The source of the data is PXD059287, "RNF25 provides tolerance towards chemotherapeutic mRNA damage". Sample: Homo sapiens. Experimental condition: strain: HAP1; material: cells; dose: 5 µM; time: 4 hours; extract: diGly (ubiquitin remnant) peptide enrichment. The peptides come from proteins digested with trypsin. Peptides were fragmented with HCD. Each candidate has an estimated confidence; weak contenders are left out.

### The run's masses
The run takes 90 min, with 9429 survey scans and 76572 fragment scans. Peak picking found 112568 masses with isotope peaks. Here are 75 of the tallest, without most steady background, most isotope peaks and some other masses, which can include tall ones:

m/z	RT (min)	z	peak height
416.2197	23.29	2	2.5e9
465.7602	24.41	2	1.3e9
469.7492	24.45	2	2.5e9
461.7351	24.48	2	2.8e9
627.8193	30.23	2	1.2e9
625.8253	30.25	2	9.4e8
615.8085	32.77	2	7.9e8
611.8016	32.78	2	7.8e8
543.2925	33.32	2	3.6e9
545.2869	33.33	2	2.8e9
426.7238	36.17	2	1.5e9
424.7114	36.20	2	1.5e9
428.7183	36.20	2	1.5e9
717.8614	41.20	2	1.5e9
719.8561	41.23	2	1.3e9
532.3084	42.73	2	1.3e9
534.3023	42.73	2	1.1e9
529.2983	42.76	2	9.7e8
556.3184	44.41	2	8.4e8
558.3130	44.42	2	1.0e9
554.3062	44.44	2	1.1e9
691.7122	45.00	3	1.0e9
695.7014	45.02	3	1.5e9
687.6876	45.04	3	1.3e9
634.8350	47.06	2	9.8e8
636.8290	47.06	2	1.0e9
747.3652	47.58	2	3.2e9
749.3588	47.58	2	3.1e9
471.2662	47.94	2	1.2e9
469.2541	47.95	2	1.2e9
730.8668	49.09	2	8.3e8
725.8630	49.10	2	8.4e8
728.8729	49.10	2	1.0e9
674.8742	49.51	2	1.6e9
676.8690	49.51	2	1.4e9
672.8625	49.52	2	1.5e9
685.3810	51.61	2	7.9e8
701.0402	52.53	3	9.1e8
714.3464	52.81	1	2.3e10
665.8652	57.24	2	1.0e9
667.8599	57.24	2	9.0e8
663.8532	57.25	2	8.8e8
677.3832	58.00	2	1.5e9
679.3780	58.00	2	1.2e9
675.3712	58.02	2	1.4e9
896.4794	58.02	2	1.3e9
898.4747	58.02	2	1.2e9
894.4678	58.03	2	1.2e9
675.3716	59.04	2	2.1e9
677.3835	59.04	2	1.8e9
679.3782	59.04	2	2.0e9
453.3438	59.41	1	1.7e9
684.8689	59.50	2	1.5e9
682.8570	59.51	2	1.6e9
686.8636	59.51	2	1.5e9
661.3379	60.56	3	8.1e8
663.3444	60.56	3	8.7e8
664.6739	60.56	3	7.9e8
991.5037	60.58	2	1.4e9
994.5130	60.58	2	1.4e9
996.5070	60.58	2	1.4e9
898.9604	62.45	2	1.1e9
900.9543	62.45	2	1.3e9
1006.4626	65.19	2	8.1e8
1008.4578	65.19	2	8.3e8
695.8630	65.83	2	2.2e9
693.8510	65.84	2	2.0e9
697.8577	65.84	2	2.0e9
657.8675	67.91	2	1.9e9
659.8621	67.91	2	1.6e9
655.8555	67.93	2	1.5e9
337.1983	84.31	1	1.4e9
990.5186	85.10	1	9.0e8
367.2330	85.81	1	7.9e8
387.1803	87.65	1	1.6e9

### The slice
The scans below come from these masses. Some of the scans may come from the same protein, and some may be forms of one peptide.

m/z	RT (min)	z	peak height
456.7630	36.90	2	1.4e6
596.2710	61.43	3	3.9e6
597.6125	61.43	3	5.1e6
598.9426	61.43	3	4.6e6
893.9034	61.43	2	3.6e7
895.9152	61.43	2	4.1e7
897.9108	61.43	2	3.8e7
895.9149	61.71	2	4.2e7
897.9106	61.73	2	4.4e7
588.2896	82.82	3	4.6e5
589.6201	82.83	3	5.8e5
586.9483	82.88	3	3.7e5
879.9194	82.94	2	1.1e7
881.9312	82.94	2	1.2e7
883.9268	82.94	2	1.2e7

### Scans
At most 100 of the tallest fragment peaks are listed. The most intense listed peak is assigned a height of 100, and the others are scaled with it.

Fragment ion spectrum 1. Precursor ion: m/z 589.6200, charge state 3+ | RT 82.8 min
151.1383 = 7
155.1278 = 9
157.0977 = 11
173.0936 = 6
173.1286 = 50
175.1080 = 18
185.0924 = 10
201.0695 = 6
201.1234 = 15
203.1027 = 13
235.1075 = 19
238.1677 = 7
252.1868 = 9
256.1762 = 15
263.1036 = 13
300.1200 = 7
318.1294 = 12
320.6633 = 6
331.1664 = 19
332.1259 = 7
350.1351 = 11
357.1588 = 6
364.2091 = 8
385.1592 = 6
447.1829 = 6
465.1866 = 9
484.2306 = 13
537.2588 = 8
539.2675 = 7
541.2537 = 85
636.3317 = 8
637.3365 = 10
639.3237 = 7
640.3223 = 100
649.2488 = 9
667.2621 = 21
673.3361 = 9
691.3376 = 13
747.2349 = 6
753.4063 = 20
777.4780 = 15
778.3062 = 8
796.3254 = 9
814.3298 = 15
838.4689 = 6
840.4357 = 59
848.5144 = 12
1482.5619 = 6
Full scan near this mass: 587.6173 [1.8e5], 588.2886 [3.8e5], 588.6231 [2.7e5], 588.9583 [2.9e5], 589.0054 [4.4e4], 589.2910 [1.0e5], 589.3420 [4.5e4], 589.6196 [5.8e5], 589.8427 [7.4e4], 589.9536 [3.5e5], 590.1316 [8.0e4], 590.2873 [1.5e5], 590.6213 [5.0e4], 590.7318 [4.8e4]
Fragment assignments: 155.1278 is y1, 157.0977 is int VG, 173.1286 is int LS-CO, 175.1080 is a2, 185.0924 is b2-H2O, 201.1234 is int LS, 203.1027 is b2, 235.1075 is int FS, 238.1677 is y2-H2O, 256.1762 is y2, 263.1036 is int DF, 300.1200 is b3-H2O, 318.1294 is b3, 320.6633 is y5 2+, 332.1259 is int DFS-H2O, 350.1351 is int DFS, 447.1829 is b4-H2O, 484.2306 is y3, 541.2537 is y4, 640.3223 is y5, 649.2488 is b6-H2O, 667.2621 is b6, 753.4063 is y6, 796.3254 is b7-H2O, 814.3298 is b7, 840.4357 is y7
Assignment: TTDFSDFLSIVGC[+125.0477]TK[+8.0142] (90%)

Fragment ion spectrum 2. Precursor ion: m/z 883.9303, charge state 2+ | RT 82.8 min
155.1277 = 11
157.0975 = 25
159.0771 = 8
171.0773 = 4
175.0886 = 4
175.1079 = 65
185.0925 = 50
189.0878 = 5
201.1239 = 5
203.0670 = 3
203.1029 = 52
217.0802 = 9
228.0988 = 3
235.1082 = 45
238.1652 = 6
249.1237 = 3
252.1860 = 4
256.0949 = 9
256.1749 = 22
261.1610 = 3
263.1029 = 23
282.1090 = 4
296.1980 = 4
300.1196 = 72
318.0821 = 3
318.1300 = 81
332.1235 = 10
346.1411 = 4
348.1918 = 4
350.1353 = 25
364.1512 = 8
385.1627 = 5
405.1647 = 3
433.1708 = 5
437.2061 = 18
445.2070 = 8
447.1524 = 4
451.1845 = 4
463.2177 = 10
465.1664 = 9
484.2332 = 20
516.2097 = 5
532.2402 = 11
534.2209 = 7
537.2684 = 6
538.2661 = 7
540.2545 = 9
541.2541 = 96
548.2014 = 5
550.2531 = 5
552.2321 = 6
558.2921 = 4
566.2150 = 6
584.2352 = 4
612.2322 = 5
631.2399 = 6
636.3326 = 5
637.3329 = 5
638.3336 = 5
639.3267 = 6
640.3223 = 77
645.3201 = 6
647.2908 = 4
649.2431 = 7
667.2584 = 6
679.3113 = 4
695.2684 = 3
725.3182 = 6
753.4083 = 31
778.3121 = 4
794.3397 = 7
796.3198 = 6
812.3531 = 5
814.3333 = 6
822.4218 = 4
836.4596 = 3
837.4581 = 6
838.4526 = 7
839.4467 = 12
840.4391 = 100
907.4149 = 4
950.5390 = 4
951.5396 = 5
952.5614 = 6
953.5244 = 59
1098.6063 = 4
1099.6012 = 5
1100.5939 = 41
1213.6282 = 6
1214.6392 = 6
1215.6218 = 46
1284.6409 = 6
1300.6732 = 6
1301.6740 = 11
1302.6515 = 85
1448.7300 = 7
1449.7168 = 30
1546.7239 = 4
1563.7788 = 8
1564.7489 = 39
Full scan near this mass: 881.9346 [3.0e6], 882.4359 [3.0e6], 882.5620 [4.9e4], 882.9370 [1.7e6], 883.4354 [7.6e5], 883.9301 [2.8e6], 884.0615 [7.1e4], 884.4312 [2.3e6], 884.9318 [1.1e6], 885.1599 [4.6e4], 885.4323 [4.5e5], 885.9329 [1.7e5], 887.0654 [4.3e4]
The same neutral mass as scan 1, in a different charge state and at about the same time. The peaks in common include that scan's b7, y1, y2, y3, y4, y5, y6 and y7.
Fragment assignments: 155.1277 is y1, 157.0975 is int VG, 175.1079 is a2, 185.0925 is b2-H2O, 189.0878 is int TD-CO, 201.1239 is int LS, 203.0670 is int SD, 203.1029 is b2, 217.0802 is int TD, 235.1082 is int FS, 238.1652 is y2-H2O, 256.1749 is y2, 261.1610 is int FL, 263.1029 is int DF, 300.1196 is b3-H2O, 318.1300 is b3, 332.1235 is int DFS-H2O, 346.1411 is int TDF-H2O, 348.1918 is int FLS, 350.1353 is int DFS, 364.1512 is int TDF, 451.1845 is int TDFS, 463.2177 is int SDFL, 465.1664 is int DFSD, 484.2332 is y3, 534.2209 is b5-H2O, 541.2541 is y4, 552.2321 is b5, 640.3223 is y5, 649.2431 is b6-H2O, 667.2584 is b6, 753.4083 is y6, 796.3198 is b7-H2O, 814.3333 is b7, 822.4218 is y7-H2O, 840.4391 is y7, 953.5244 is y8, 1100.5939 is y9, 1215.6218 is y10, 1284.6409 is y11-H2O, 1302.6515 is y11, 1449.7168 is y12, 1546.7239 is y13-H2O, 1564.7489 is y13
Assignment: TTDFSDFLSIVGC[+125.0477]TK[+8.0142] (90%)

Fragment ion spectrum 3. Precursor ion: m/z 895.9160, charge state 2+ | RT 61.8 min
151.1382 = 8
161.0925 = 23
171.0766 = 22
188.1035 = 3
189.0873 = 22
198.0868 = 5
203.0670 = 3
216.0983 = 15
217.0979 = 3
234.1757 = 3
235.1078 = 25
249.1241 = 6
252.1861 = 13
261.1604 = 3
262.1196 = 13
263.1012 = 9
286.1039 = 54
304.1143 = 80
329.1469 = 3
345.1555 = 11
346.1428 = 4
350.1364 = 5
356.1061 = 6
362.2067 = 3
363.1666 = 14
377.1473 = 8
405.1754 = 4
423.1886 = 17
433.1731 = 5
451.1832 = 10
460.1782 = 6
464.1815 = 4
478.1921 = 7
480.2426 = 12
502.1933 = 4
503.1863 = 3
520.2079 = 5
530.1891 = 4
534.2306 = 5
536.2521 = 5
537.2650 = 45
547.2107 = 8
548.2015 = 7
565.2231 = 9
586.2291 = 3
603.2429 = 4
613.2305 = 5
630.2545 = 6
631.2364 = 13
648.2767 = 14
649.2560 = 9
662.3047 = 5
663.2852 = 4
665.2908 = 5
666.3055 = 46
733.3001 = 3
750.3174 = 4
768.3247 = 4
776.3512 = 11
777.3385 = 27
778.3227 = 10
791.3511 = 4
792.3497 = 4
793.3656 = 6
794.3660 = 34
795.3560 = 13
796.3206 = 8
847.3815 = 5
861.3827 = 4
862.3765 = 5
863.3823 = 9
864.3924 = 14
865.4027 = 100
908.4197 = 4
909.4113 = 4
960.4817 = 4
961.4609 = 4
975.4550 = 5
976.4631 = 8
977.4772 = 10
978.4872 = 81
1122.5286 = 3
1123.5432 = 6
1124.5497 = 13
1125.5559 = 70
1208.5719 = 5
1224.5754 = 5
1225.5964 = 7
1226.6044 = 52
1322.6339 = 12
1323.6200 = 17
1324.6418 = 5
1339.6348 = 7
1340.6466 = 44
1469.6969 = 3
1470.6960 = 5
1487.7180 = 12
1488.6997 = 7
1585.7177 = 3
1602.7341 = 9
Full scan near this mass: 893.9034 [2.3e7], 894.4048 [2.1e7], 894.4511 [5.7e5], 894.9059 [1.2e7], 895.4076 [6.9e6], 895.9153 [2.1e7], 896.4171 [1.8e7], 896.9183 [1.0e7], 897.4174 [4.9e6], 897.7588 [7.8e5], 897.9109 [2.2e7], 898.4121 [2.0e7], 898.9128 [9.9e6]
Fragment assignments: 151.1382 is y1, 161.0925 is a2, 171.0766 is b2-H2O, 188.1035 is int NT-CO, 189.0873 is b2, 198.0868 is int NT-H2O, 203.0670 is int SD, 216.0983 is int NT, 234.1757 is y2-H2O, 235.1078 is int DF-CO, 249.1241 is int TF, 252.1861 is y2, 261.1604 is int FL, 262.1196 is int FN, 263.1012 is int DF, 286.1039 is b3-H2O, 304.1143 is b3, 329.1469 is int AQE, 345.1555 is int FNT-H2O, 350.1364 is int SDF, 362.2067 is int TFL, 363.1666 is int FNT, 377.1473 is int DFN, 423.1886 is a4, 433.1731 is b4-H2O, 451.1832 is b4, 464.1815 is int SDFN, 478.1921 is int DFNT, 480.2426 is y3, 537.2650 is y4, 547.2107 is b5-H2O, 548.2015 is b5-NH3, 565.2231 is b5, 666.3055 is y5, 776.3512 is y6-H2O, 777.3385 is y6-NH3, 793.3656 is y13-NH3 2+, 794.3660 is y6, 796.3206 is b7-NH3, 865.4027 is y7, 908.4197 is b8-H2O, 960.4817 is y8-H2O, 961.4609 is y8-NH3, 978.4872 is y8, 1125.5559 is y9, 1226.6044 is y10, 1322.6339 is y11-H2O, 1323.6200 is y11-NH3, 1340.6466 is y11, 1469.6969 is y12-H2O, 1470.6960 is y12-NH3, 1487.7180 is y12, 1585.7177 is y13-NH3, 1602.7341 is y13
Assignment: TSDFNTFLAQEGC[+125.0477]TK[+4.0251] (90%)

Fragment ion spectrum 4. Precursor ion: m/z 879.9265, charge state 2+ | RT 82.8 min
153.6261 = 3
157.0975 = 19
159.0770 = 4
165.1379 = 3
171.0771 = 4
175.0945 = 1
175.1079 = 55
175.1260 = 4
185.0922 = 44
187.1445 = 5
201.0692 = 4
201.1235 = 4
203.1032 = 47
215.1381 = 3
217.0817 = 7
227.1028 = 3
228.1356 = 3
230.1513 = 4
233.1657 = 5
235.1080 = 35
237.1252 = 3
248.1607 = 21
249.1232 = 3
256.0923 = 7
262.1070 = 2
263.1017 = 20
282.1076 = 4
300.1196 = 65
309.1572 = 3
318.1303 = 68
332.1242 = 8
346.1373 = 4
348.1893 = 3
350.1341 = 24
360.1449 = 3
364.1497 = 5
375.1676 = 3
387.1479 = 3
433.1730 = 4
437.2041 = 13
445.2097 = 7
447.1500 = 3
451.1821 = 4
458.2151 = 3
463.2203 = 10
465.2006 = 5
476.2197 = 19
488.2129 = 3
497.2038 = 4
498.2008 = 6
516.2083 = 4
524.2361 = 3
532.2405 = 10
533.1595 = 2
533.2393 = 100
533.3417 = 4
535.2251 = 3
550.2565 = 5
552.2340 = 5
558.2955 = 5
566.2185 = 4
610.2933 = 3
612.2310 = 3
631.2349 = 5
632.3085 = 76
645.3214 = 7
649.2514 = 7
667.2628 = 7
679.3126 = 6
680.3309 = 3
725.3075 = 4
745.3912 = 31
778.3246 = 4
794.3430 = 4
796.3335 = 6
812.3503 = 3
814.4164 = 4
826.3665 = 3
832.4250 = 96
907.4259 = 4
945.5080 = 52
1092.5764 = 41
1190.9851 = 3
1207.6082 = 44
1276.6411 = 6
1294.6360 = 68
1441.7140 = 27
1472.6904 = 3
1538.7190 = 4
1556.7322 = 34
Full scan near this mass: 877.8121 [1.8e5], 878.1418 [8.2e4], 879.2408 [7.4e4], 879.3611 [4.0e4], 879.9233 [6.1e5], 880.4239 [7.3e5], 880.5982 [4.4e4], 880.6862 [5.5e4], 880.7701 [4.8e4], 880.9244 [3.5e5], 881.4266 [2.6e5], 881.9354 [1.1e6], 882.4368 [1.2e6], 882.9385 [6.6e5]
Relative to scan 1, this peptide measures about 8.00 Da lighter. Shared peaks include that scan's b2, b3 and b6. Shifted by that mass: scan 1's y3 to 476.2197, y5 to 632.3085, y6 to 745.3912, y7 to 832.4250.
Fragment assignments: 157.0975 is int VG, 175.1079 is a2, 185.0922 is b2-H2O, 201.1235 is int LS, 203.1032 is b2, 217.0817 is int TD, 230.1513 is y2-H2O, 235.1080 is int FS, 248.1607 is y2, 263.1017 is int DF, 300.1196 is b3-H2O, 318.1303 is b3, 332.1242 is int DFS-H2O, 350.1341 is int DFS, 364.1497 is int TDF, 437.2041 is a4, 451.1821 is int TDFS, 463.2203 is int SDFL, 465.2006 is b4, 476.2197 is y3, 497.2038 is int FSDF, 516.2083 is y4-NH3, 524.2361 is a5, 533.2393 is y4, 552.2340 is b5, 632.3085 is y5, 649.2514 is b6-H2O, 667.2628 is b6, 745.3912 is y6, 814.4164 is y7-H2O, 832.4250 is y7, 945.5080 is y8, 1092.5764 is y9, 1207.6082 is y10, 1294.6360 is y11, 1441.7140 is y12, 1538.7190 is y13-H2O, 1556.7322 is y13
Assignment: TTDFSDFLSIVGC[+125.0477]TK (90%)

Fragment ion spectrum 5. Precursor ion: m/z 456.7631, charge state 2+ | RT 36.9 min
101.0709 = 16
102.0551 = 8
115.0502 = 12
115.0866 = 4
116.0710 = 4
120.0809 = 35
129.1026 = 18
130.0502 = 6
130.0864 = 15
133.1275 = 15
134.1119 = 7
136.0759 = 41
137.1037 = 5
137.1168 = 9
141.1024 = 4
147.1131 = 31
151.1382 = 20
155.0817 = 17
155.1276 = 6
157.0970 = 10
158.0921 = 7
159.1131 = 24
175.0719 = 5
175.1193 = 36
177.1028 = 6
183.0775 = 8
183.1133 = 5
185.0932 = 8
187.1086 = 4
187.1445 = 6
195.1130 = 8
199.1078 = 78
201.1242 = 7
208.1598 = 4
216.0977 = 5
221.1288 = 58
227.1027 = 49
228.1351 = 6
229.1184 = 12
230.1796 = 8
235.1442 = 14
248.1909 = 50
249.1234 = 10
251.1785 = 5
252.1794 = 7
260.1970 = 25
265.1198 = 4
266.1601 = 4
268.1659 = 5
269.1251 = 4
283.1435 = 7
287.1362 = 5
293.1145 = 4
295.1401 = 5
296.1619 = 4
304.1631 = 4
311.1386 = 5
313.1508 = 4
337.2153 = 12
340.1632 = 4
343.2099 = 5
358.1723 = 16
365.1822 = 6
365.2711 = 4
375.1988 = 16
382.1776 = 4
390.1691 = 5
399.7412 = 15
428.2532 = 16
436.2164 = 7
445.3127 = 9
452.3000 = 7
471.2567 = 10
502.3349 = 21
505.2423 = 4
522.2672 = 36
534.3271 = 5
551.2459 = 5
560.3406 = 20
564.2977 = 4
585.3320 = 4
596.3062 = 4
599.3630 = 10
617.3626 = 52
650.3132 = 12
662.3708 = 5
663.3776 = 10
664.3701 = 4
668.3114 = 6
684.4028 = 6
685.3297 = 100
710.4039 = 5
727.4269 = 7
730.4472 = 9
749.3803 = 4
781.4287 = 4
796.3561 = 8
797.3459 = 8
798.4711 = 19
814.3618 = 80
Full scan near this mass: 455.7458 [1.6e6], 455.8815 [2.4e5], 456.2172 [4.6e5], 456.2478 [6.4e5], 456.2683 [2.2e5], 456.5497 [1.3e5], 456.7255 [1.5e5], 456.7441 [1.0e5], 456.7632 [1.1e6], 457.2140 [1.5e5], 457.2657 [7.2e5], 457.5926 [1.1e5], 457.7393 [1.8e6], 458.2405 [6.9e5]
Fragment assignments: 101.0709 is Q immonium, 129.1026 is y1-H2O, 130.0864 is y1-NH3, 147.1131 is y1, 155.0817 is a2, 183.0775 is b2, 260.1970 is y2, 268.1659 is a3, 296.1619 is b3, 375.1988 is b6-NH3 2+, 502.3349 is y3, 617.3626 is y4, 730.4472 is y5, 749.3803 is b6-NH3
Assignment: (-17.03)-QALDK(+114.04)LK (99%)

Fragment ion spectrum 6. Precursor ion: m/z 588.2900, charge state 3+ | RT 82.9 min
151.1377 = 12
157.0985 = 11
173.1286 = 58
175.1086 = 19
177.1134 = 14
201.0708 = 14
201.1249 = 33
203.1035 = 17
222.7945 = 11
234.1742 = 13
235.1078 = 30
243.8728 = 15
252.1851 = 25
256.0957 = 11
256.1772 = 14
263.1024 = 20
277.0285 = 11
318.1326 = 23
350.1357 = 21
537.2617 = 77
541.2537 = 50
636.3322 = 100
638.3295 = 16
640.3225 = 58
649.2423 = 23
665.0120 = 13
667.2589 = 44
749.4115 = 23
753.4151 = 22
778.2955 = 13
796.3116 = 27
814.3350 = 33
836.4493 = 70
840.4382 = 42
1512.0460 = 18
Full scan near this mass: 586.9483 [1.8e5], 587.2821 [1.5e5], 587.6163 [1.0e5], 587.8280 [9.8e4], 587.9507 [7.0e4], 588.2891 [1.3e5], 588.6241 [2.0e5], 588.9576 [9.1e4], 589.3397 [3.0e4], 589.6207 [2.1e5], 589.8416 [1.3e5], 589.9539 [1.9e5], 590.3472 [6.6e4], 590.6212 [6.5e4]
Compared with scan 4, the neutral mass is about 4.01 Da heavier. The peaks in common include that scan's b2, b3 and b6. Shifted by that mass: that scan's y4 to 537.2617, y5 to 636.3322, y6 to 749.4115, y7 to 836.4493.
Fragment assignments: 151.1377 is y1, 157.0985 is int VG, 173.1286 is int LS-CO, 175.1086 is a2, 201.1249 is int LS, 203.1035 is b2, 234.1742 is y2-H2O, 235.1078 is int FS, 252.1851 is y2, 263.1024 is int DF, 318.1326 is b3, 350.1357 is int DFS, 537.2617 is y4, 636.3322 is y5, 649.2423 is b6-H2O, 667.2589 is b6, 749.4115 is y6, 796.3116 is b7-H2O, 814.3350 is b7, 836.4493 is y7
Assignment: TTDFSDFLSIVGC[+125.0477]TK[+4.0251] (90%)

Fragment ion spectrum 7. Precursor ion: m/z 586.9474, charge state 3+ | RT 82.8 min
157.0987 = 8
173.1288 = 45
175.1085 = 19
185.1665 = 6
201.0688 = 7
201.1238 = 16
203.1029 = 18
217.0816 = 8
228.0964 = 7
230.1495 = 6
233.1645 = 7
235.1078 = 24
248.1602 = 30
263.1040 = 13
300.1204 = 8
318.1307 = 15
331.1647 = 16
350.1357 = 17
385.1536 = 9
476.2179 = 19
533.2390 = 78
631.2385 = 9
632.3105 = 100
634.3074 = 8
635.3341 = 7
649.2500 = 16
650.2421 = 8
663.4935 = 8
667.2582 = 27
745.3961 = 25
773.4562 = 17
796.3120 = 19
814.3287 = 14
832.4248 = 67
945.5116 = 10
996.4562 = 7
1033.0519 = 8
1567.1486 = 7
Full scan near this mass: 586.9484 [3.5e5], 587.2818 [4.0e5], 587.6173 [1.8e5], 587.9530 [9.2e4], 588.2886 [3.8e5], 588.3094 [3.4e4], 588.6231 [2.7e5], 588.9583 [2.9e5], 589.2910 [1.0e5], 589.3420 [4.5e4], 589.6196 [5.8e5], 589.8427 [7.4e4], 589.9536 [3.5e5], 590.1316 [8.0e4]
The same neutral mass as scan 4, in a different charge state and at about the same time. Recurring here: that scan's b6, y2, y3, y4, y5, y6, y7 and y8.
Fragment assignments: 157.0987 is int VG, 173.1288 is int LS-CO, 175.1085 is a2, 201.1238 is int LS, 203.1029 is b2, 217.0816 is int TD, 230.1495 is y2-H2O, 235.1078 is int FS, 248.1602 is y2, 263.1040 is int DF, 300.1204 is b3-H2O, 318.1307 is b3, 350.1357 is int DFS, 385.1536 is int VGC[+125.0477], 476.2179 is y3, 533.2390 is y4, 632.3105 is y5, 649.2500 is b6-H2O, 667.2582 is b6, 745.3961 is y6, 796.3120 is b7-H2O, 814.3287 is b7, 832.4248 is y7, 945.5116 is y8
Assignment: TTDFSDFLSIVGC[+125.0477]TK (90%)

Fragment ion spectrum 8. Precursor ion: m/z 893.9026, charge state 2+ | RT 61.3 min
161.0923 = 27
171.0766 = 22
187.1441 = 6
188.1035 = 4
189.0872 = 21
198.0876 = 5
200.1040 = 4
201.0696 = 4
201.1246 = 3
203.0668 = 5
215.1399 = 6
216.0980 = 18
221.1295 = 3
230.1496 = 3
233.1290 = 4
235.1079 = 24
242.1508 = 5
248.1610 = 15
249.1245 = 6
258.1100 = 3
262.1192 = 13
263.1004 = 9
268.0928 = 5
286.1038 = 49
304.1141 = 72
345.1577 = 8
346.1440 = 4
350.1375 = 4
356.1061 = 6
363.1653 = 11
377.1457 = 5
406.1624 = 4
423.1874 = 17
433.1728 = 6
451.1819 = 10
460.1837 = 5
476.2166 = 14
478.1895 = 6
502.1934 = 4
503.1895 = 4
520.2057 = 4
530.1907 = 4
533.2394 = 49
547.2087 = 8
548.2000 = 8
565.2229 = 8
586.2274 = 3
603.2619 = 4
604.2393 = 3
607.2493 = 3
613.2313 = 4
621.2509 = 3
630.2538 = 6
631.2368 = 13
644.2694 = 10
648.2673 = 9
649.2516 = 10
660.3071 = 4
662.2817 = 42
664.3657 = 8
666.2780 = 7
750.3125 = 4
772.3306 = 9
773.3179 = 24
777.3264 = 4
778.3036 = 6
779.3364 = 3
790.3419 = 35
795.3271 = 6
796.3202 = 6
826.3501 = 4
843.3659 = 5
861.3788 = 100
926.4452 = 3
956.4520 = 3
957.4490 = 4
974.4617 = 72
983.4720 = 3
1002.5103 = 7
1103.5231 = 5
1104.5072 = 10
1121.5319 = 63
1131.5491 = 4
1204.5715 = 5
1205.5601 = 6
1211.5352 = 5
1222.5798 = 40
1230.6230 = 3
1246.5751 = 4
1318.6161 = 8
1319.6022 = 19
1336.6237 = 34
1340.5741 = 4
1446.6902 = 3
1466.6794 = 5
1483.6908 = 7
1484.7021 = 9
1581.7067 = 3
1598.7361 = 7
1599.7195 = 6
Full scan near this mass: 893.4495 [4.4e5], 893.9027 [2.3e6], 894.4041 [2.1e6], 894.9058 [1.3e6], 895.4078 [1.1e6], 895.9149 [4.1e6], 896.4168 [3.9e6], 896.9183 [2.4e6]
Relative to scan 3, this peptide measures about 4.03 Da lighter. Shared peaks include that scan's b2, b3, b4 and b5. Shifted by that mass: that scan's y2 to 248.1610, y3 to 476.2166, y4 to 533.2394, y5 to 662.2817, y6 to 790.3419.
Fragment assignments: 161.0923 is a2, 171.0766 is b2-H2O, 188.1035 is int NT-CO, 189.0872 is b2, 198.0876 is int NT-H2O, 200.1040 is int AQ, 203.0668 is int SD, 216.0980 is int NT, 221.1295 is int TF-CO, 230.1496 is y2-H2O, 235.1079 is int DF-CO, 248.1610 is y2, 249.1245 is int TF, 258.1100 is int QE, 262.1192 is int FN, 263.1004 is int DF, 286.1038 is b3-H2O, 304.1141 is b3, 345.1577 is int FNT-H2O, 350.1375 is int SDF, 363.1653 is int FNT, 377.1457 is int DFN, 423.1874 is a4, 433.1728 is b4-H2O, 451.1819 is b4, 476.2166 is y3, 533.2394 is y4, 548.2000 is b5-NH3, 565.2229 is b5, 644.2694 is y5-H2O, 648.2673 is b6-H2O, 649.2516 is b6-NH3, 660.3071 is y11-NH3 2+, 662.2817 is y5, 666.2780 is b6, 772.3306 is y6-H2O, 773.3179 is y6-NH3, 790.3419 is y6, 795.3271 is b7-H2O, 796.3202 is b7-NH3, 861.3788 is y7, 956.4520 is y8-H2O, 974.4617 is y8, 1103.5231 is y9-H2O, 1104.5072 is y9-NH3, 1121.5319 is y9, 1204.5715 is y10-H2O, 1205.5601 is y10-NH3, 1222.5798 is y10, 1318.6161 is y11-H2O, 1319.6022 is y11-NH3, 1336.6237 is y11, 1483.6908 is y12, 1484.7021 is y12 iso1
Assignment: TSDFNTFLAQEGC[+125.0477]TK (90%)

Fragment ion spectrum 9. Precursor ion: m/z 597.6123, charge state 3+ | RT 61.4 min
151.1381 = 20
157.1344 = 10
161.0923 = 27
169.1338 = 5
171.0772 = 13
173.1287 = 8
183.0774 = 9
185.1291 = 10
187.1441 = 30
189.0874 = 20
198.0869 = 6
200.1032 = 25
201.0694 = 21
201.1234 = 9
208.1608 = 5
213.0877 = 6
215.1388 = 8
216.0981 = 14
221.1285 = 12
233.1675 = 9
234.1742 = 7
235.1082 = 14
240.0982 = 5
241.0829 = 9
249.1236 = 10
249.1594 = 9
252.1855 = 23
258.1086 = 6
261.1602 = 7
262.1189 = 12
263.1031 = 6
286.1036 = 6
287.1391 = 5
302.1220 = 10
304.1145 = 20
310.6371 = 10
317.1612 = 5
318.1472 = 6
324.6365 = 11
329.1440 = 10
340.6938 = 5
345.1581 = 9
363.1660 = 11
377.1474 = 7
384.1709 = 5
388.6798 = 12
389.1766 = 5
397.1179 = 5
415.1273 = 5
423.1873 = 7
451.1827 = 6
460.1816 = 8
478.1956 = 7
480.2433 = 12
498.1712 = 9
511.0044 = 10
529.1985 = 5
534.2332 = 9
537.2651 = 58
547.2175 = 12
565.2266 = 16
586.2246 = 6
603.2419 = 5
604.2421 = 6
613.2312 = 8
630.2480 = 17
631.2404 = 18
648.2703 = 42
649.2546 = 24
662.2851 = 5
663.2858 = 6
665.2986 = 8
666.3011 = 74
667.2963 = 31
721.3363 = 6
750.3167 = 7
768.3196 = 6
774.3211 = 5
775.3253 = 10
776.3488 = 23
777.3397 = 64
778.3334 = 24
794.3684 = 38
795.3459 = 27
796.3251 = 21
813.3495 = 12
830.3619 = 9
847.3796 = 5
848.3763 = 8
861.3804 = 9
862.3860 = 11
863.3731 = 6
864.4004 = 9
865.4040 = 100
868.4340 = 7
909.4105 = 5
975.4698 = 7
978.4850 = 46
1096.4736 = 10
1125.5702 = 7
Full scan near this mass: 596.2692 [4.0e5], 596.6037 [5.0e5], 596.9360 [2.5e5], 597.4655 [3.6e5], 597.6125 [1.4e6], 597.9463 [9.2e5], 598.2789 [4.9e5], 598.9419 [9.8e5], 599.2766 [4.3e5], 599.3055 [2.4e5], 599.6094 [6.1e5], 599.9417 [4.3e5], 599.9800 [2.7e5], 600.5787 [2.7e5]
The same neutral mass as scan 3, in a different charge state and at about the same time. The peaks in common include scan 3's y1, y2, y3, y4, y5, y6, y7 and y8.
Fragment assignments: 151.1381 is y1, 157.1344 is int LA-CO, 161.0923 is a2, 171.0772 is b2-H2O, 185.1291 is int LA, 189.0874 is b2, 198.0869 is int NT-H2O, 200.1032 is int AQ, 216.0981 is int NT, 221.1285 is int TF-CO, 233.1675 is int FL-CO, 234.1742 is y2-H2O, 235.1082 is int DF-CO, 240.0982 is int QE-H2O, 249.1236 is int TF, 252.1855 is y2, 258.1086 is int QE, 261.1602 is int FL, 262.1189 is int FN, 263.1031 is int DF, 286.1036 is b3-H2O, 304.1145 is b3, 329.1440 is int AQE, 345.1581 is int FNT-H2O, 363.1660 is int FNT, 377.1474 is int DFN, 388.6798 is y6-H2O 2+, 389.1766 is y6-NH3 2+, 397.1179 is int EGC[+125.0477]-H2O, 415.1273 is int EGC[+125.0477], 423.1873 is a4, 451.1827 is b4, 478.1956 is int DFNT, 480.2433 is y3, 537.2651 is y4, 547.2175 is b5-H2O, 565.2266 is b5, 648.2703 is b6-H2O, 666.3011 is y5, 776.3488 is y6-H2O, 777.3397 is y6-NH3, 794.3684 is y6, 813.3495 is b7, 848.3763 is y7-NH3, 865.4040 is y7, 978.4850 is y8
Assignment: TSDFNTFLAQEGC[+125.0477]TK[+4.0251] (90%)

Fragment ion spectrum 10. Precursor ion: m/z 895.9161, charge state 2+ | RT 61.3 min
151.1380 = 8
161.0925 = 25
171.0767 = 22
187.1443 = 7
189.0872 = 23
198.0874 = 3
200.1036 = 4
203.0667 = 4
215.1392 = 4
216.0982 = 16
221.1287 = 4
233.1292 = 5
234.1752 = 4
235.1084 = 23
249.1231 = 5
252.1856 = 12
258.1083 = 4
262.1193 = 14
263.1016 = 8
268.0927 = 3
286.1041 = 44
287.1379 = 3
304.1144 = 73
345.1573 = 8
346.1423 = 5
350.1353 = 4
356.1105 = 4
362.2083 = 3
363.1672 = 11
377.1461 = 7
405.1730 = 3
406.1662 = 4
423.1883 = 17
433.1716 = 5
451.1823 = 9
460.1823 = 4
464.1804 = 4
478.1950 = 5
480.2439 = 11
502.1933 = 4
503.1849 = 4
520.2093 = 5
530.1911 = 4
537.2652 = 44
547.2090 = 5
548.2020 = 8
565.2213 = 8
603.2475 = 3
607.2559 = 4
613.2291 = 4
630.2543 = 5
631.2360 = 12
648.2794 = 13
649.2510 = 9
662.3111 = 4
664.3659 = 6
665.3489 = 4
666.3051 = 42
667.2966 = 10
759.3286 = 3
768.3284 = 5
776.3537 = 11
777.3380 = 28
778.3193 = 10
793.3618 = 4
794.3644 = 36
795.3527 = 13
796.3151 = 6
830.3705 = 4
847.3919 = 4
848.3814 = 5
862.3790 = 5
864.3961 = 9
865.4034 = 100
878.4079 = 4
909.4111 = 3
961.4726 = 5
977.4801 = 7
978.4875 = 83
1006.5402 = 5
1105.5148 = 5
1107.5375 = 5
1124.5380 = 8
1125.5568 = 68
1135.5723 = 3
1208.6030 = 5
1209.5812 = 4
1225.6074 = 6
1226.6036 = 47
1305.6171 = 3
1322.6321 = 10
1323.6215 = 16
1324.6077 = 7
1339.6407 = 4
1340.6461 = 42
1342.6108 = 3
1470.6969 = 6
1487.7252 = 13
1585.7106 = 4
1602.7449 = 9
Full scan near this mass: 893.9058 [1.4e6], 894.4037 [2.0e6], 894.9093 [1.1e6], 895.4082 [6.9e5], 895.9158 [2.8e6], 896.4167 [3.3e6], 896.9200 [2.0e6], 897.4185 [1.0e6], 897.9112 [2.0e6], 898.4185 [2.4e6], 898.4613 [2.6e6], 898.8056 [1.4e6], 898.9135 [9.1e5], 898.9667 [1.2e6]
Same precursor as scan 3 and at about the same time. Shared peaks include that scan's y6, y7, y8, y9, y10, y11, y12 and y13.
Fragment assignments: 151.1380 is y1, 161.0925 is a2, 171.0767 is b2-H2O, 189.0872 is b2, 198.0874 is int NT-H2O, 200.1036 is int AQ, 203.0667 is int SD, 216.0982 is int NT, 221.1287 is int TF-CO, 234.1752 is y2-H2O, 235.1084 is int DF-CO, 249.1231 is int TF, 252.1856 is y2, 258.1083 is int QE, 262.1193 is int FN, 263.1016 is int DF, 286.1041 is b3-H2O, 304.1144 is b3, 345.1573 is int FNT-H2O, 350.1353 is int SDF, 362.2083 is int TFL, 363.1672 is int FNT, 377.1461 is int DFN, 423.1883 is a4, 433.1716 is b4-H2O, 451.1823 is b4, 464.1804 is int SDFN, 478.1950 is int DFNT, 480.2439 is y3, 537.2652 is y4, 548.2020 is b5-NH3, 565.2213 is b5, 649.2510 is b6-NH3, 662.3111 is y11-NH3 2+, 666.3051 is y5, 776.3537 is y6-H2O, 777.3380 is y6-NH3, 793.3618 is y13-NH3 2+, 794.3644 is y6, 796.3151 is b7-NH3, 847.3919 is y7-H2O, 848.3814 is y7-NH3, 865.4034 is y7, 978.4875 is y8, 1107.5375 is y9-H2O, 1125.5568 is y9, 1208.6030 is y10-H2O, 1209.5812 is y10-NH3, 1226.6036 is y10, 1322.6321 is y11-H2O, 1323.6215 is y11-NH3, 1340.6461 is y11, 1470.6969 is y12-NH3, 1487.7252 is y12, 1585.7106 is y13-NH3, 1602.7449 is y13
Assignment: TSDFNTFLAQEGC[+125.0477]TK[+4.0251] (90%)

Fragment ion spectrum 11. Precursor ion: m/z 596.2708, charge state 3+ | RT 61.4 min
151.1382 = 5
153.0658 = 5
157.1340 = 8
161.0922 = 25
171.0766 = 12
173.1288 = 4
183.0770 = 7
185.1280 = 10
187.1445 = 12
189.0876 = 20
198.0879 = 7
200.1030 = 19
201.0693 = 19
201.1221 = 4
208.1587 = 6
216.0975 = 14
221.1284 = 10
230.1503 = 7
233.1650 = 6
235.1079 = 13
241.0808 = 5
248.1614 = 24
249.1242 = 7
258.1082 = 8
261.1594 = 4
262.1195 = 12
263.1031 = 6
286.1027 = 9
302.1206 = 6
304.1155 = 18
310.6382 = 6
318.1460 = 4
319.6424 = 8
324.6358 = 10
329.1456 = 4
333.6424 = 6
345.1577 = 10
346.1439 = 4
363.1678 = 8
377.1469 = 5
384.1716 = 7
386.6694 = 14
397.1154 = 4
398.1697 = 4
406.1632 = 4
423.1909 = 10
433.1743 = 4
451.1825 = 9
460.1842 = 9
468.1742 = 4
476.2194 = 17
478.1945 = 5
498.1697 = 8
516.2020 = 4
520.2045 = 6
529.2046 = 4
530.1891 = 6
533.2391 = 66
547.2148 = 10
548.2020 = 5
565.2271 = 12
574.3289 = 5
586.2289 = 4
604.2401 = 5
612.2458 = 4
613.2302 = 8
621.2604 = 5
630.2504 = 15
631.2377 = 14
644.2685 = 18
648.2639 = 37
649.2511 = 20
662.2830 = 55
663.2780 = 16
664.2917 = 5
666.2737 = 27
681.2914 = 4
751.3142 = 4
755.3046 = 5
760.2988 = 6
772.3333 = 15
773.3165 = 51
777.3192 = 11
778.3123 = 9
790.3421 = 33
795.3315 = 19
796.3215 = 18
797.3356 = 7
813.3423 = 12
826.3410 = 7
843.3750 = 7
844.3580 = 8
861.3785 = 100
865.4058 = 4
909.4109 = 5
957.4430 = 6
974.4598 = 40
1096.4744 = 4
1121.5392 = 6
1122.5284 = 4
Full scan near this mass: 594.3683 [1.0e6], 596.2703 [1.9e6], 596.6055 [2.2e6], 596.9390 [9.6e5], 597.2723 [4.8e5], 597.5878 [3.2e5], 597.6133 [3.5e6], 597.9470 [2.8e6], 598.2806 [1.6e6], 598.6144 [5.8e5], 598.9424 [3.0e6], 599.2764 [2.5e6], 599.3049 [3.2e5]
The same neutral mass as scan 8, at another charge and at about the same time. The peaks in common include scan 8's y2, y3, y4, y5, y6, y7, y8 and y9.
Fragment assignments: 157.1340 is int LA-CO, 161.0922 is a2, 171.0766 is b2-H2O, 185.1280 is int LA, 189.0876 is b2, 198.0879 is int NT-H2O, 200.1030 is int AQ, 216.0975 is int NT, 221.1284 is int TF-CO, 230.1503 is y2-H2O, 233.1650 is int FL-CO, 235.1079 is int DF-CO, 248.1614 is y2, 249.1242 is int TF, 258.1082 is int QE, 261.1594 is int FL, 262.1195 is int FN, 263.1031 is int DF, 286.1027 is b3-H2O, 304.1155 is b3, 329.1456 is int AQE, 345.1577 is int FNT-H2O, 363.1678 is int FNT, 377.1469 is int DFN, 386.6694 is y6-H2O 2+, 423.1909 is a4, 433.1743 is b4-H2O, 451.1825 is b4, 476.2194 is y3, 478.1945 is int DFNT, 533.2391 is y4, 547.2148 is b5-H2O, 548.2020 is b5-NH3, 565.2271 is b5, 644.2685 is y5-H2O, 648.2639 is b6-H2O, 649.2511 is b6-NH3, 662.2830 is y5, 666.2737 is b6, 772.3333 is y6-H2O, 773.3165 is y6-NH3, 790.3421 is y6, 795.3315 is b7-H2O, 796.3215 is b7-NH3, 813.3423 is b7, 843.3750 is y14 2+, 844.3580 is y7-NH3, 861.3785 is y7, 957.4430 is y8-NH3, 974.4598 is y8, 1121.5392 is y9
Assignment: TSDFNTFLAQEGC[+125.0477]TK (90%)

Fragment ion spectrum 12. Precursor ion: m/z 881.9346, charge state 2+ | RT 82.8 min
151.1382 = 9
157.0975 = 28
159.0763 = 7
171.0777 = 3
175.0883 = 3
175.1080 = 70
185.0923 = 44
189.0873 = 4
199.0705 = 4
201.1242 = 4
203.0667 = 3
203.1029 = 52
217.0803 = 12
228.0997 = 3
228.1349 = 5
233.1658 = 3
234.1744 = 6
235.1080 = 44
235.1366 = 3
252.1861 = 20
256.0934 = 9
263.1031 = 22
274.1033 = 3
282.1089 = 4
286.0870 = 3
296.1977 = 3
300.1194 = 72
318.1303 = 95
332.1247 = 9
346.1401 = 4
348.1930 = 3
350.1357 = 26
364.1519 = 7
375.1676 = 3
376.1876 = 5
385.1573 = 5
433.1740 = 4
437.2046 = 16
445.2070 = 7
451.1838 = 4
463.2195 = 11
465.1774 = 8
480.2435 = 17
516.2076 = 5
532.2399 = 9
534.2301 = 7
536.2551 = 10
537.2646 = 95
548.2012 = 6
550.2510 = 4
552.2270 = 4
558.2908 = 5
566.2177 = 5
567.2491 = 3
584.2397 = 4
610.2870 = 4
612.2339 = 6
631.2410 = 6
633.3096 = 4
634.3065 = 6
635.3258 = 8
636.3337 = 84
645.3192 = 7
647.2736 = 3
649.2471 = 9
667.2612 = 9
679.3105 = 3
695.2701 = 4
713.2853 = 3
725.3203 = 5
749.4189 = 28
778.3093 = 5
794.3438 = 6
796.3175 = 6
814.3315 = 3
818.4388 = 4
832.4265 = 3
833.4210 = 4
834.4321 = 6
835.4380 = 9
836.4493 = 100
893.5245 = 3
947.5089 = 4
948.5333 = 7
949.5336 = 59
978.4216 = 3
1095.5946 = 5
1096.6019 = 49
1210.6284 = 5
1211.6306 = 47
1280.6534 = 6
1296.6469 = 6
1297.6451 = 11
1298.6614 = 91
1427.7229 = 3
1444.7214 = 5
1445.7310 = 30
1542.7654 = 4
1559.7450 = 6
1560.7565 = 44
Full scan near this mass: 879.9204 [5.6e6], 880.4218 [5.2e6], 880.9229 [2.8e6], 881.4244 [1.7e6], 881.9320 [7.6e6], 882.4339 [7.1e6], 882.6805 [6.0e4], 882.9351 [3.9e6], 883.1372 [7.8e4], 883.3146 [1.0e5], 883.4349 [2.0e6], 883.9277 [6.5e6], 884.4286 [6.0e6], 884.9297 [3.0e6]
The same neutral mass as scan 6, at another charge and at about the same time. Shared peaks include that scan's b6, b7, y1, y2, y4, y5, y6 and y7.
Fragment assignments: 151.1382 is y1, 157.0975 is int VG, 175.1080 is a2, 185.0923 is b2-H2O, 189.0873 is int TD-CO, 199.0705 is int TD-H2O, 201.1242 is int LS, 203.0667 is int SD, 203.1029 is b2, 217.0803 is int TD, 234.1744 is y2-H2O, 235.1080 is int FS, 252.1861 is y2, 263.1031 is int DF, 286.0870 is int GC[+125.0477], 300.1194 is b3-H2O, 318.1303 is b3, 332.1247 is int DFS-H2O, 346.1401 is int TDF-H2O, 348.1930 is int FLS, 350.1357 is int DFS, 364.1519 is int TDF, 376.1876 is int DFL, 385.1573 is int VGC[+125.0477], 451.1838 is int TDFS, 463.2195 is y3-NH3, 480.2435 is y3, 537.2646 is y4, 552.2270 is b5, 636.3337 is y5, 649.2471 is b6-H2O, 667.2612 is b6, 749.4189 is y6, 796.3175 is b7-H2O, 814.3315 is b7, 818.4388 is y7-H2O, 836.4493 is y7, 949.5336 is y8, 1096.6019 is y9, 1211.6306 is y10, 1280.6534 is y11-H2O, 1298.6614 is y11, 1427.7229 is y12-H2O, 1445.7310 is y12, 1560.7565 is y13
Assignment: TTDFSDFLSIVGC[+125.0477]TK[+4.0251] (90%)

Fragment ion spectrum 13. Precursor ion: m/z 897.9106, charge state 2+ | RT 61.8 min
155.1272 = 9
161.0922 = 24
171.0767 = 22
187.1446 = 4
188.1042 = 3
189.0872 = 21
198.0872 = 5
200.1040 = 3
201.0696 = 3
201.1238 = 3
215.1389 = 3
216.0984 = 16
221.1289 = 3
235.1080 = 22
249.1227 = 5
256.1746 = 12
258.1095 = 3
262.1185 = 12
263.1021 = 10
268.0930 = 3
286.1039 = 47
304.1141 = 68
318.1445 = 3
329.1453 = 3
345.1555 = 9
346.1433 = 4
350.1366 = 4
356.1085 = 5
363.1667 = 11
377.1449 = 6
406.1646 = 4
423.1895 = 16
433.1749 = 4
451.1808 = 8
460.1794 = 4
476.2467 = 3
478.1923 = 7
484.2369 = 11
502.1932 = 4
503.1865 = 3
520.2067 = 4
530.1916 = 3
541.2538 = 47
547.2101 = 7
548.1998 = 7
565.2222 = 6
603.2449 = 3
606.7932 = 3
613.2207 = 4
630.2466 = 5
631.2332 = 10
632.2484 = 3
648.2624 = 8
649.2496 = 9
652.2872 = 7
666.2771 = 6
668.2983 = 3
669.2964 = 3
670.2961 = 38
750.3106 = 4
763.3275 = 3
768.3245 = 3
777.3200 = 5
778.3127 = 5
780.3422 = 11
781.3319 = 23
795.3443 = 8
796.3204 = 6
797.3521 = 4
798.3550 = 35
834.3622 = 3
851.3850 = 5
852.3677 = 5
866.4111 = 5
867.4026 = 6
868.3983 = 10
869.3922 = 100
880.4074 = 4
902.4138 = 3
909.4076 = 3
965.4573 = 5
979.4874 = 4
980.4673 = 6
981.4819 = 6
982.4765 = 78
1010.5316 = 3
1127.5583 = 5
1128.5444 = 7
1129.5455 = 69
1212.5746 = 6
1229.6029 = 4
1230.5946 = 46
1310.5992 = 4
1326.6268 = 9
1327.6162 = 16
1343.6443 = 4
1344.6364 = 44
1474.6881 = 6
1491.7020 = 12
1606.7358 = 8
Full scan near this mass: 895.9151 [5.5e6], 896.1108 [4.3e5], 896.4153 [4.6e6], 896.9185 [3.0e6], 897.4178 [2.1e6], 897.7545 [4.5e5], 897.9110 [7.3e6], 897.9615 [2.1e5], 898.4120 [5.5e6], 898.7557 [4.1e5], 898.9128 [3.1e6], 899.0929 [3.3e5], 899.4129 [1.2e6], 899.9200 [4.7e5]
Compared with scan 8, this peptide measures about 8.02 Da heavier. Recurring here: that scan's b2, b3, b4, b5 and b6. Moved by the same mass: scan 8's y2 to 256.1746, y3 to 484.2369, y4 to 541.2538, y5 to 670.2961, y6 to 798.3550.
Fragment assignments: 155.1272 is y1, 161.0922 is a2, 171.0767 is b2-H2O, 188.1042 is int NT-CO, 189.0872 is b2, 198.0872 is int NT-H2O, 200.1040 is int AQ, 216.0984 is int NT, 221.1289 is int TF-CO, 235.1080 is int DF-CO, 249.1227 is int TF, 256.1746 is y2, 258.1095 is int QE, 262.1185 is int FN, 263.1021 is int DF, 286.1039 is b3-H2O, 304.1141 is b3, 329.1453 is int AQE, 345.1555 is int FNT-H2O, 350.1366 is int SDF, 363.1667 is int FNT, 377.1449 is int DFN, 423.1895 is a4, 433.1749 is b4-H2O, 451.1808 is b4, 478.1923 is int DFNT, 484.2369 is y3, 541.2538 is y4, 547.2101 is b5-H2O, 548.1998 is b5-NH3, 565.2222 is b5, 606.7932 is y10-H2O 2+, 648.2624 is b6-H2O, 649.2496 is b6-NH3, 652.2872 is y5-H2O, 666.2771 is b6, 670.2961 is y5, 780.3422 is y6-H2O, 781.3319 is y6-NH3, 796.3204 is b7-NH3, 798.3550 is y6, 851.3850 is y7-H2O, 852.3677 is y7-NH3, 869.3922 is y7, 909.4076 is b8-NH3, 965.4573 is y8-NH3, 982.4765 is y8, 1129.5455 is y9, 1212.5746 is y10-H2O, 1230.5946 is y10, 1326.6268 is y11-H2O, 1327.6162 is y11-NH3, 1344.6364 is y11, 1474.6881 is y12-NH3, 1491.7020 is y12, 1606.7358 is y13
Assignment: TSDFNTFLAQEGC[+125.0477]TK[+8.0142] (90%)

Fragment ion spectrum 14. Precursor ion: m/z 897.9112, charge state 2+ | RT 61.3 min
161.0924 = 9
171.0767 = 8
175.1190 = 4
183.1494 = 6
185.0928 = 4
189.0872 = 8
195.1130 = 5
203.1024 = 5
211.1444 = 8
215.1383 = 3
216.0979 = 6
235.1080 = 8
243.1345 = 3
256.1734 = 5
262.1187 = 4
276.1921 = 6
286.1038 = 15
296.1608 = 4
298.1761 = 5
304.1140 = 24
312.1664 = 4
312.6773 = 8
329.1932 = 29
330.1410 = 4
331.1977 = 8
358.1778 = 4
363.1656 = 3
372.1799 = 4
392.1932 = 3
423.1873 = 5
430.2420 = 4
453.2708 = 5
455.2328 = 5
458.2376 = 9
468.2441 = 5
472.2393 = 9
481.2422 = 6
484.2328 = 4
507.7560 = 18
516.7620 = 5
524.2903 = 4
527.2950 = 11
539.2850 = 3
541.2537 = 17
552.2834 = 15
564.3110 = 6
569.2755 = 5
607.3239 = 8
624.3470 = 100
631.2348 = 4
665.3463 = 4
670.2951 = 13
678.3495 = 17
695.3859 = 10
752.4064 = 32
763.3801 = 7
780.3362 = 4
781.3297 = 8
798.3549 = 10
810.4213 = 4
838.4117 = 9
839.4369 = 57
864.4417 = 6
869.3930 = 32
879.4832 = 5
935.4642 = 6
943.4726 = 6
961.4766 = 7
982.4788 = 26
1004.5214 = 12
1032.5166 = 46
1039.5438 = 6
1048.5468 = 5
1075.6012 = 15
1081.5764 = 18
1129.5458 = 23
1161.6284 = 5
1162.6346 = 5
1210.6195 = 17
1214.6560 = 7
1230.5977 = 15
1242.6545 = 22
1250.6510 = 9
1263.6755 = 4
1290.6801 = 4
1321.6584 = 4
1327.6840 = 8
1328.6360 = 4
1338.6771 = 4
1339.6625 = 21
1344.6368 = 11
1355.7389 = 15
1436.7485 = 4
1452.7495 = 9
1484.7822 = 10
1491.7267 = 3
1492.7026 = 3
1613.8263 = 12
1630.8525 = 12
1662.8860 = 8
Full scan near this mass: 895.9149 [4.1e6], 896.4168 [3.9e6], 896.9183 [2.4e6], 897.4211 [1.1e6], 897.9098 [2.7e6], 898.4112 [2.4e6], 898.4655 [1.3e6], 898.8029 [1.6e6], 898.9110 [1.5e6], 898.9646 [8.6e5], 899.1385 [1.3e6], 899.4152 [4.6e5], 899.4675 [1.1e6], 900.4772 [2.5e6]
The same precursor as scan 13 and at about the same time. Recurring here: scan 13's y4, y5, y6, y7, y8, y9, y10 and y11.
Fragment assignments: 161.0924 is a2, 171.0767 is b2-H2O, 189.0872 is b2, 256.1734 is y2, 286.1038 is b3-H2O, 304.1140 is b3, 363.1656 is int FNT, 484.2328 is y3, 541.2537 is y4, 670.2951 is y5, 781.3297 is y6-NH3, 798.3549 is y6, 869.3930 is y7, 982.4788 is y8, 1129.5458 is y9, 1230.5977 is y10, 1344.6368 is y11
Assignment: TSDFNTFLAQEGC[+125.0477]TK[+8.0142] (90%)

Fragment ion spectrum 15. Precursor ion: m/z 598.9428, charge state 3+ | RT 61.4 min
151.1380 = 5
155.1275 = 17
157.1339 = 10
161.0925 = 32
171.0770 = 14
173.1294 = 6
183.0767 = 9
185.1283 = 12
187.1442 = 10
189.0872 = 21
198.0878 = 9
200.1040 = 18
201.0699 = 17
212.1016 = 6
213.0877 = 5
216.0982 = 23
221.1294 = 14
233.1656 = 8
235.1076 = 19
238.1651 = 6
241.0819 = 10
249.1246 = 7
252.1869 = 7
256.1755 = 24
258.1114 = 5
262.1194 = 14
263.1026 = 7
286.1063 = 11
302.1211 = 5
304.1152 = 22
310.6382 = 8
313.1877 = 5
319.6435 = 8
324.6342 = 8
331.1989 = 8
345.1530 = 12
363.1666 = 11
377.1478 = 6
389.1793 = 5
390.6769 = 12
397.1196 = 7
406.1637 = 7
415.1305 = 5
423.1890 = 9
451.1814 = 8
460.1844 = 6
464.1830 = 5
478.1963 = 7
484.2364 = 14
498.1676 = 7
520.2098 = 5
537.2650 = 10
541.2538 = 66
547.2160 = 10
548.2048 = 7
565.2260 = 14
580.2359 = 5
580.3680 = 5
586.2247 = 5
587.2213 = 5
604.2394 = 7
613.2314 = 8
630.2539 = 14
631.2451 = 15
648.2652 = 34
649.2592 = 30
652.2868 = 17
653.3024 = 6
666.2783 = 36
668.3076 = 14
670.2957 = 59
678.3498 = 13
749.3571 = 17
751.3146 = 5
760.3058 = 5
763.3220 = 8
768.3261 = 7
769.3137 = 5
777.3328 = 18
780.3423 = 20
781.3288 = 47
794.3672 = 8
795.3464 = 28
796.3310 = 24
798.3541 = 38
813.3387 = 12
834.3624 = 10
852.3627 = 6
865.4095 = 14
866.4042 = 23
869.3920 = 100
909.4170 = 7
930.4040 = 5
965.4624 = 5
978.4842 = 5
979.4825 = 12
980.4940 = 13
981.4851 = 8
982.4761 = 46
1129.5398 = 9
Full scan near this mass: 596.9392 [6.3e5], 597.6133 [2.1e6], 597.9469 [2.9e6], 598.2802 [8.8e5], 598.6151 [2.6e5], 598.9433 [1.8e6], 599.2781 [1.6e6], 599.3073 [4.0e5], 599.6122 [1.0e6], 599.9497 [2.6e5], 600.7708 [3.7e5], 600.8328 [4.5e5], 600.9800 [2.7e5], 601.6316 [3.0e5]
Same neutral mass as scan 13, at another charge and at about the same time. Shared peaks include scan 13's y2, y3, y4, y5, y6, y7, y8 and y9.
Fragment assignments: 155.1275 is y1, 157.1339 is int LA-CO, 161.0925 is a2, 171.0770 is b2-H2O, 185.1283 is int LA, 189.0872 is b2, 198.0878 is int NT-H2O, 200.1040 is int AQ, 216.0982 is int NT, 221.1294 is int TF-CO, 235.1076 is int DF-CO, 238.1651 is y2-H2O, 249.1246 is int TF, 256.1755 is y2, 262.1194 is int FN, 263.1026 is int DF, 286.1063 is b3-H2O, 304.1152 is b3, 313.1877 is int LAQ, 363.1666 is int FNT, 377.1478 is int DFN, 390.6769 is y6-H2O 2+, 397.1196 is int EGC[+125.0477]-H2O, 415.1305 is int EGC[+125.0477], 423.1890 is a4, 451.1814 is b4, 478.1963 is int DFNT, 484.2364 is y3, 541.2538 is y4, 547.2160 is b5-H2O, 548.2048 is b5-NH3, 565.2260 is b5, 648.2652 is b6-H2O, 652.2868 is y5-H2O, 666.2783 is b6, 670.2957 is y5, 780.3423 is y6-H2O, 781.3288 is y6-NH3, 798.3541 is y6, 813.3387 is b7, 852.3627 is y7-NH3, 869.3920 is y7, 965.4624 is y8-NH3, 982.4761 is y8, 1129.5398 is y9
Assignment: TSDFNTFLAQEGC[+125.0477]TK[+8.0142] (90%)

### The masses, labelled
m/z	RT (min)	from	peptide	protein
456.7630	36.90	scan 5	(-17.03)-QALDK(+114.04)LK	CHORDC1
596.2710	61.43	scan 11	TSDFNTFLAQEGC[+125.0477]TK	CHORDC1
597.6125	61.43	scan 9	TSDFNTFLAQEGC[+125.0477]TK[+4.0251]	CHORDC1
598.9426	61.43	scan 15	TSDFNTFLAQEGC[+125.0477]TK[+8.0142]	CHORDC1
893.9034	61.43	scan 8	TSDFNTFLAQEGC[+125.0477]TK	CHORDC1
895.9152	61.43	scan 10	TSDFNTFLAQEGC[+125.0477]TK[+4.0251]	CHORDC1
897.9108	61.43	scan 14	TSDFNTFLAQEGC[+125.0477]TK[+8.0142]	CHORDC1
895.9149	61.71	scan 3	TSDFNTFLAQEGC[+125.0477]TK[+4.0251]	CHORDC1
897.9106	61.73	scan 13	TSDFNTFLAQEGC[+125.0477]TK[+8.0142]	CHORDC1
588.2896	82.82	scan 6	TTDFSDFLSIVGC[+125.0477]TK[+4.0251]	CHORDC1
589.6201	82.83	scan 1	TTDFSDFLSIVGC[+125.0477]TK[+8.0142]	CHORDC1
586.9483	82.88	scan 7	TTDFSDFLSIVGC[+125.0477]TK	CHORDC1
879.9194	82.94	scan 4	TTDFSDFLSIVGC[+125.0477]TK	CHORDC1
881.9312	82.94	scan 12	TTDFSDFLSIVGC[+125.0477]TK[+4.0251]	CHORDC1
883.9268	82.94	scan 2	TTDFSDFLSIVGC[+125.0477]TK[+8.0142]	CHORDC1

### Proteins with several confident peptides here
- Scans 1, 2, 3, 4, 5, 6, 7, 8, 9, 10, 11, 12, 13, 14 and 15: 3 peptides of Cysteine and histidine-rich domain-containing protein 1 (CHORDC1, Q9UHD1). These scans cover residues 47-61, 128-134 and 199-213 of its 332 residues.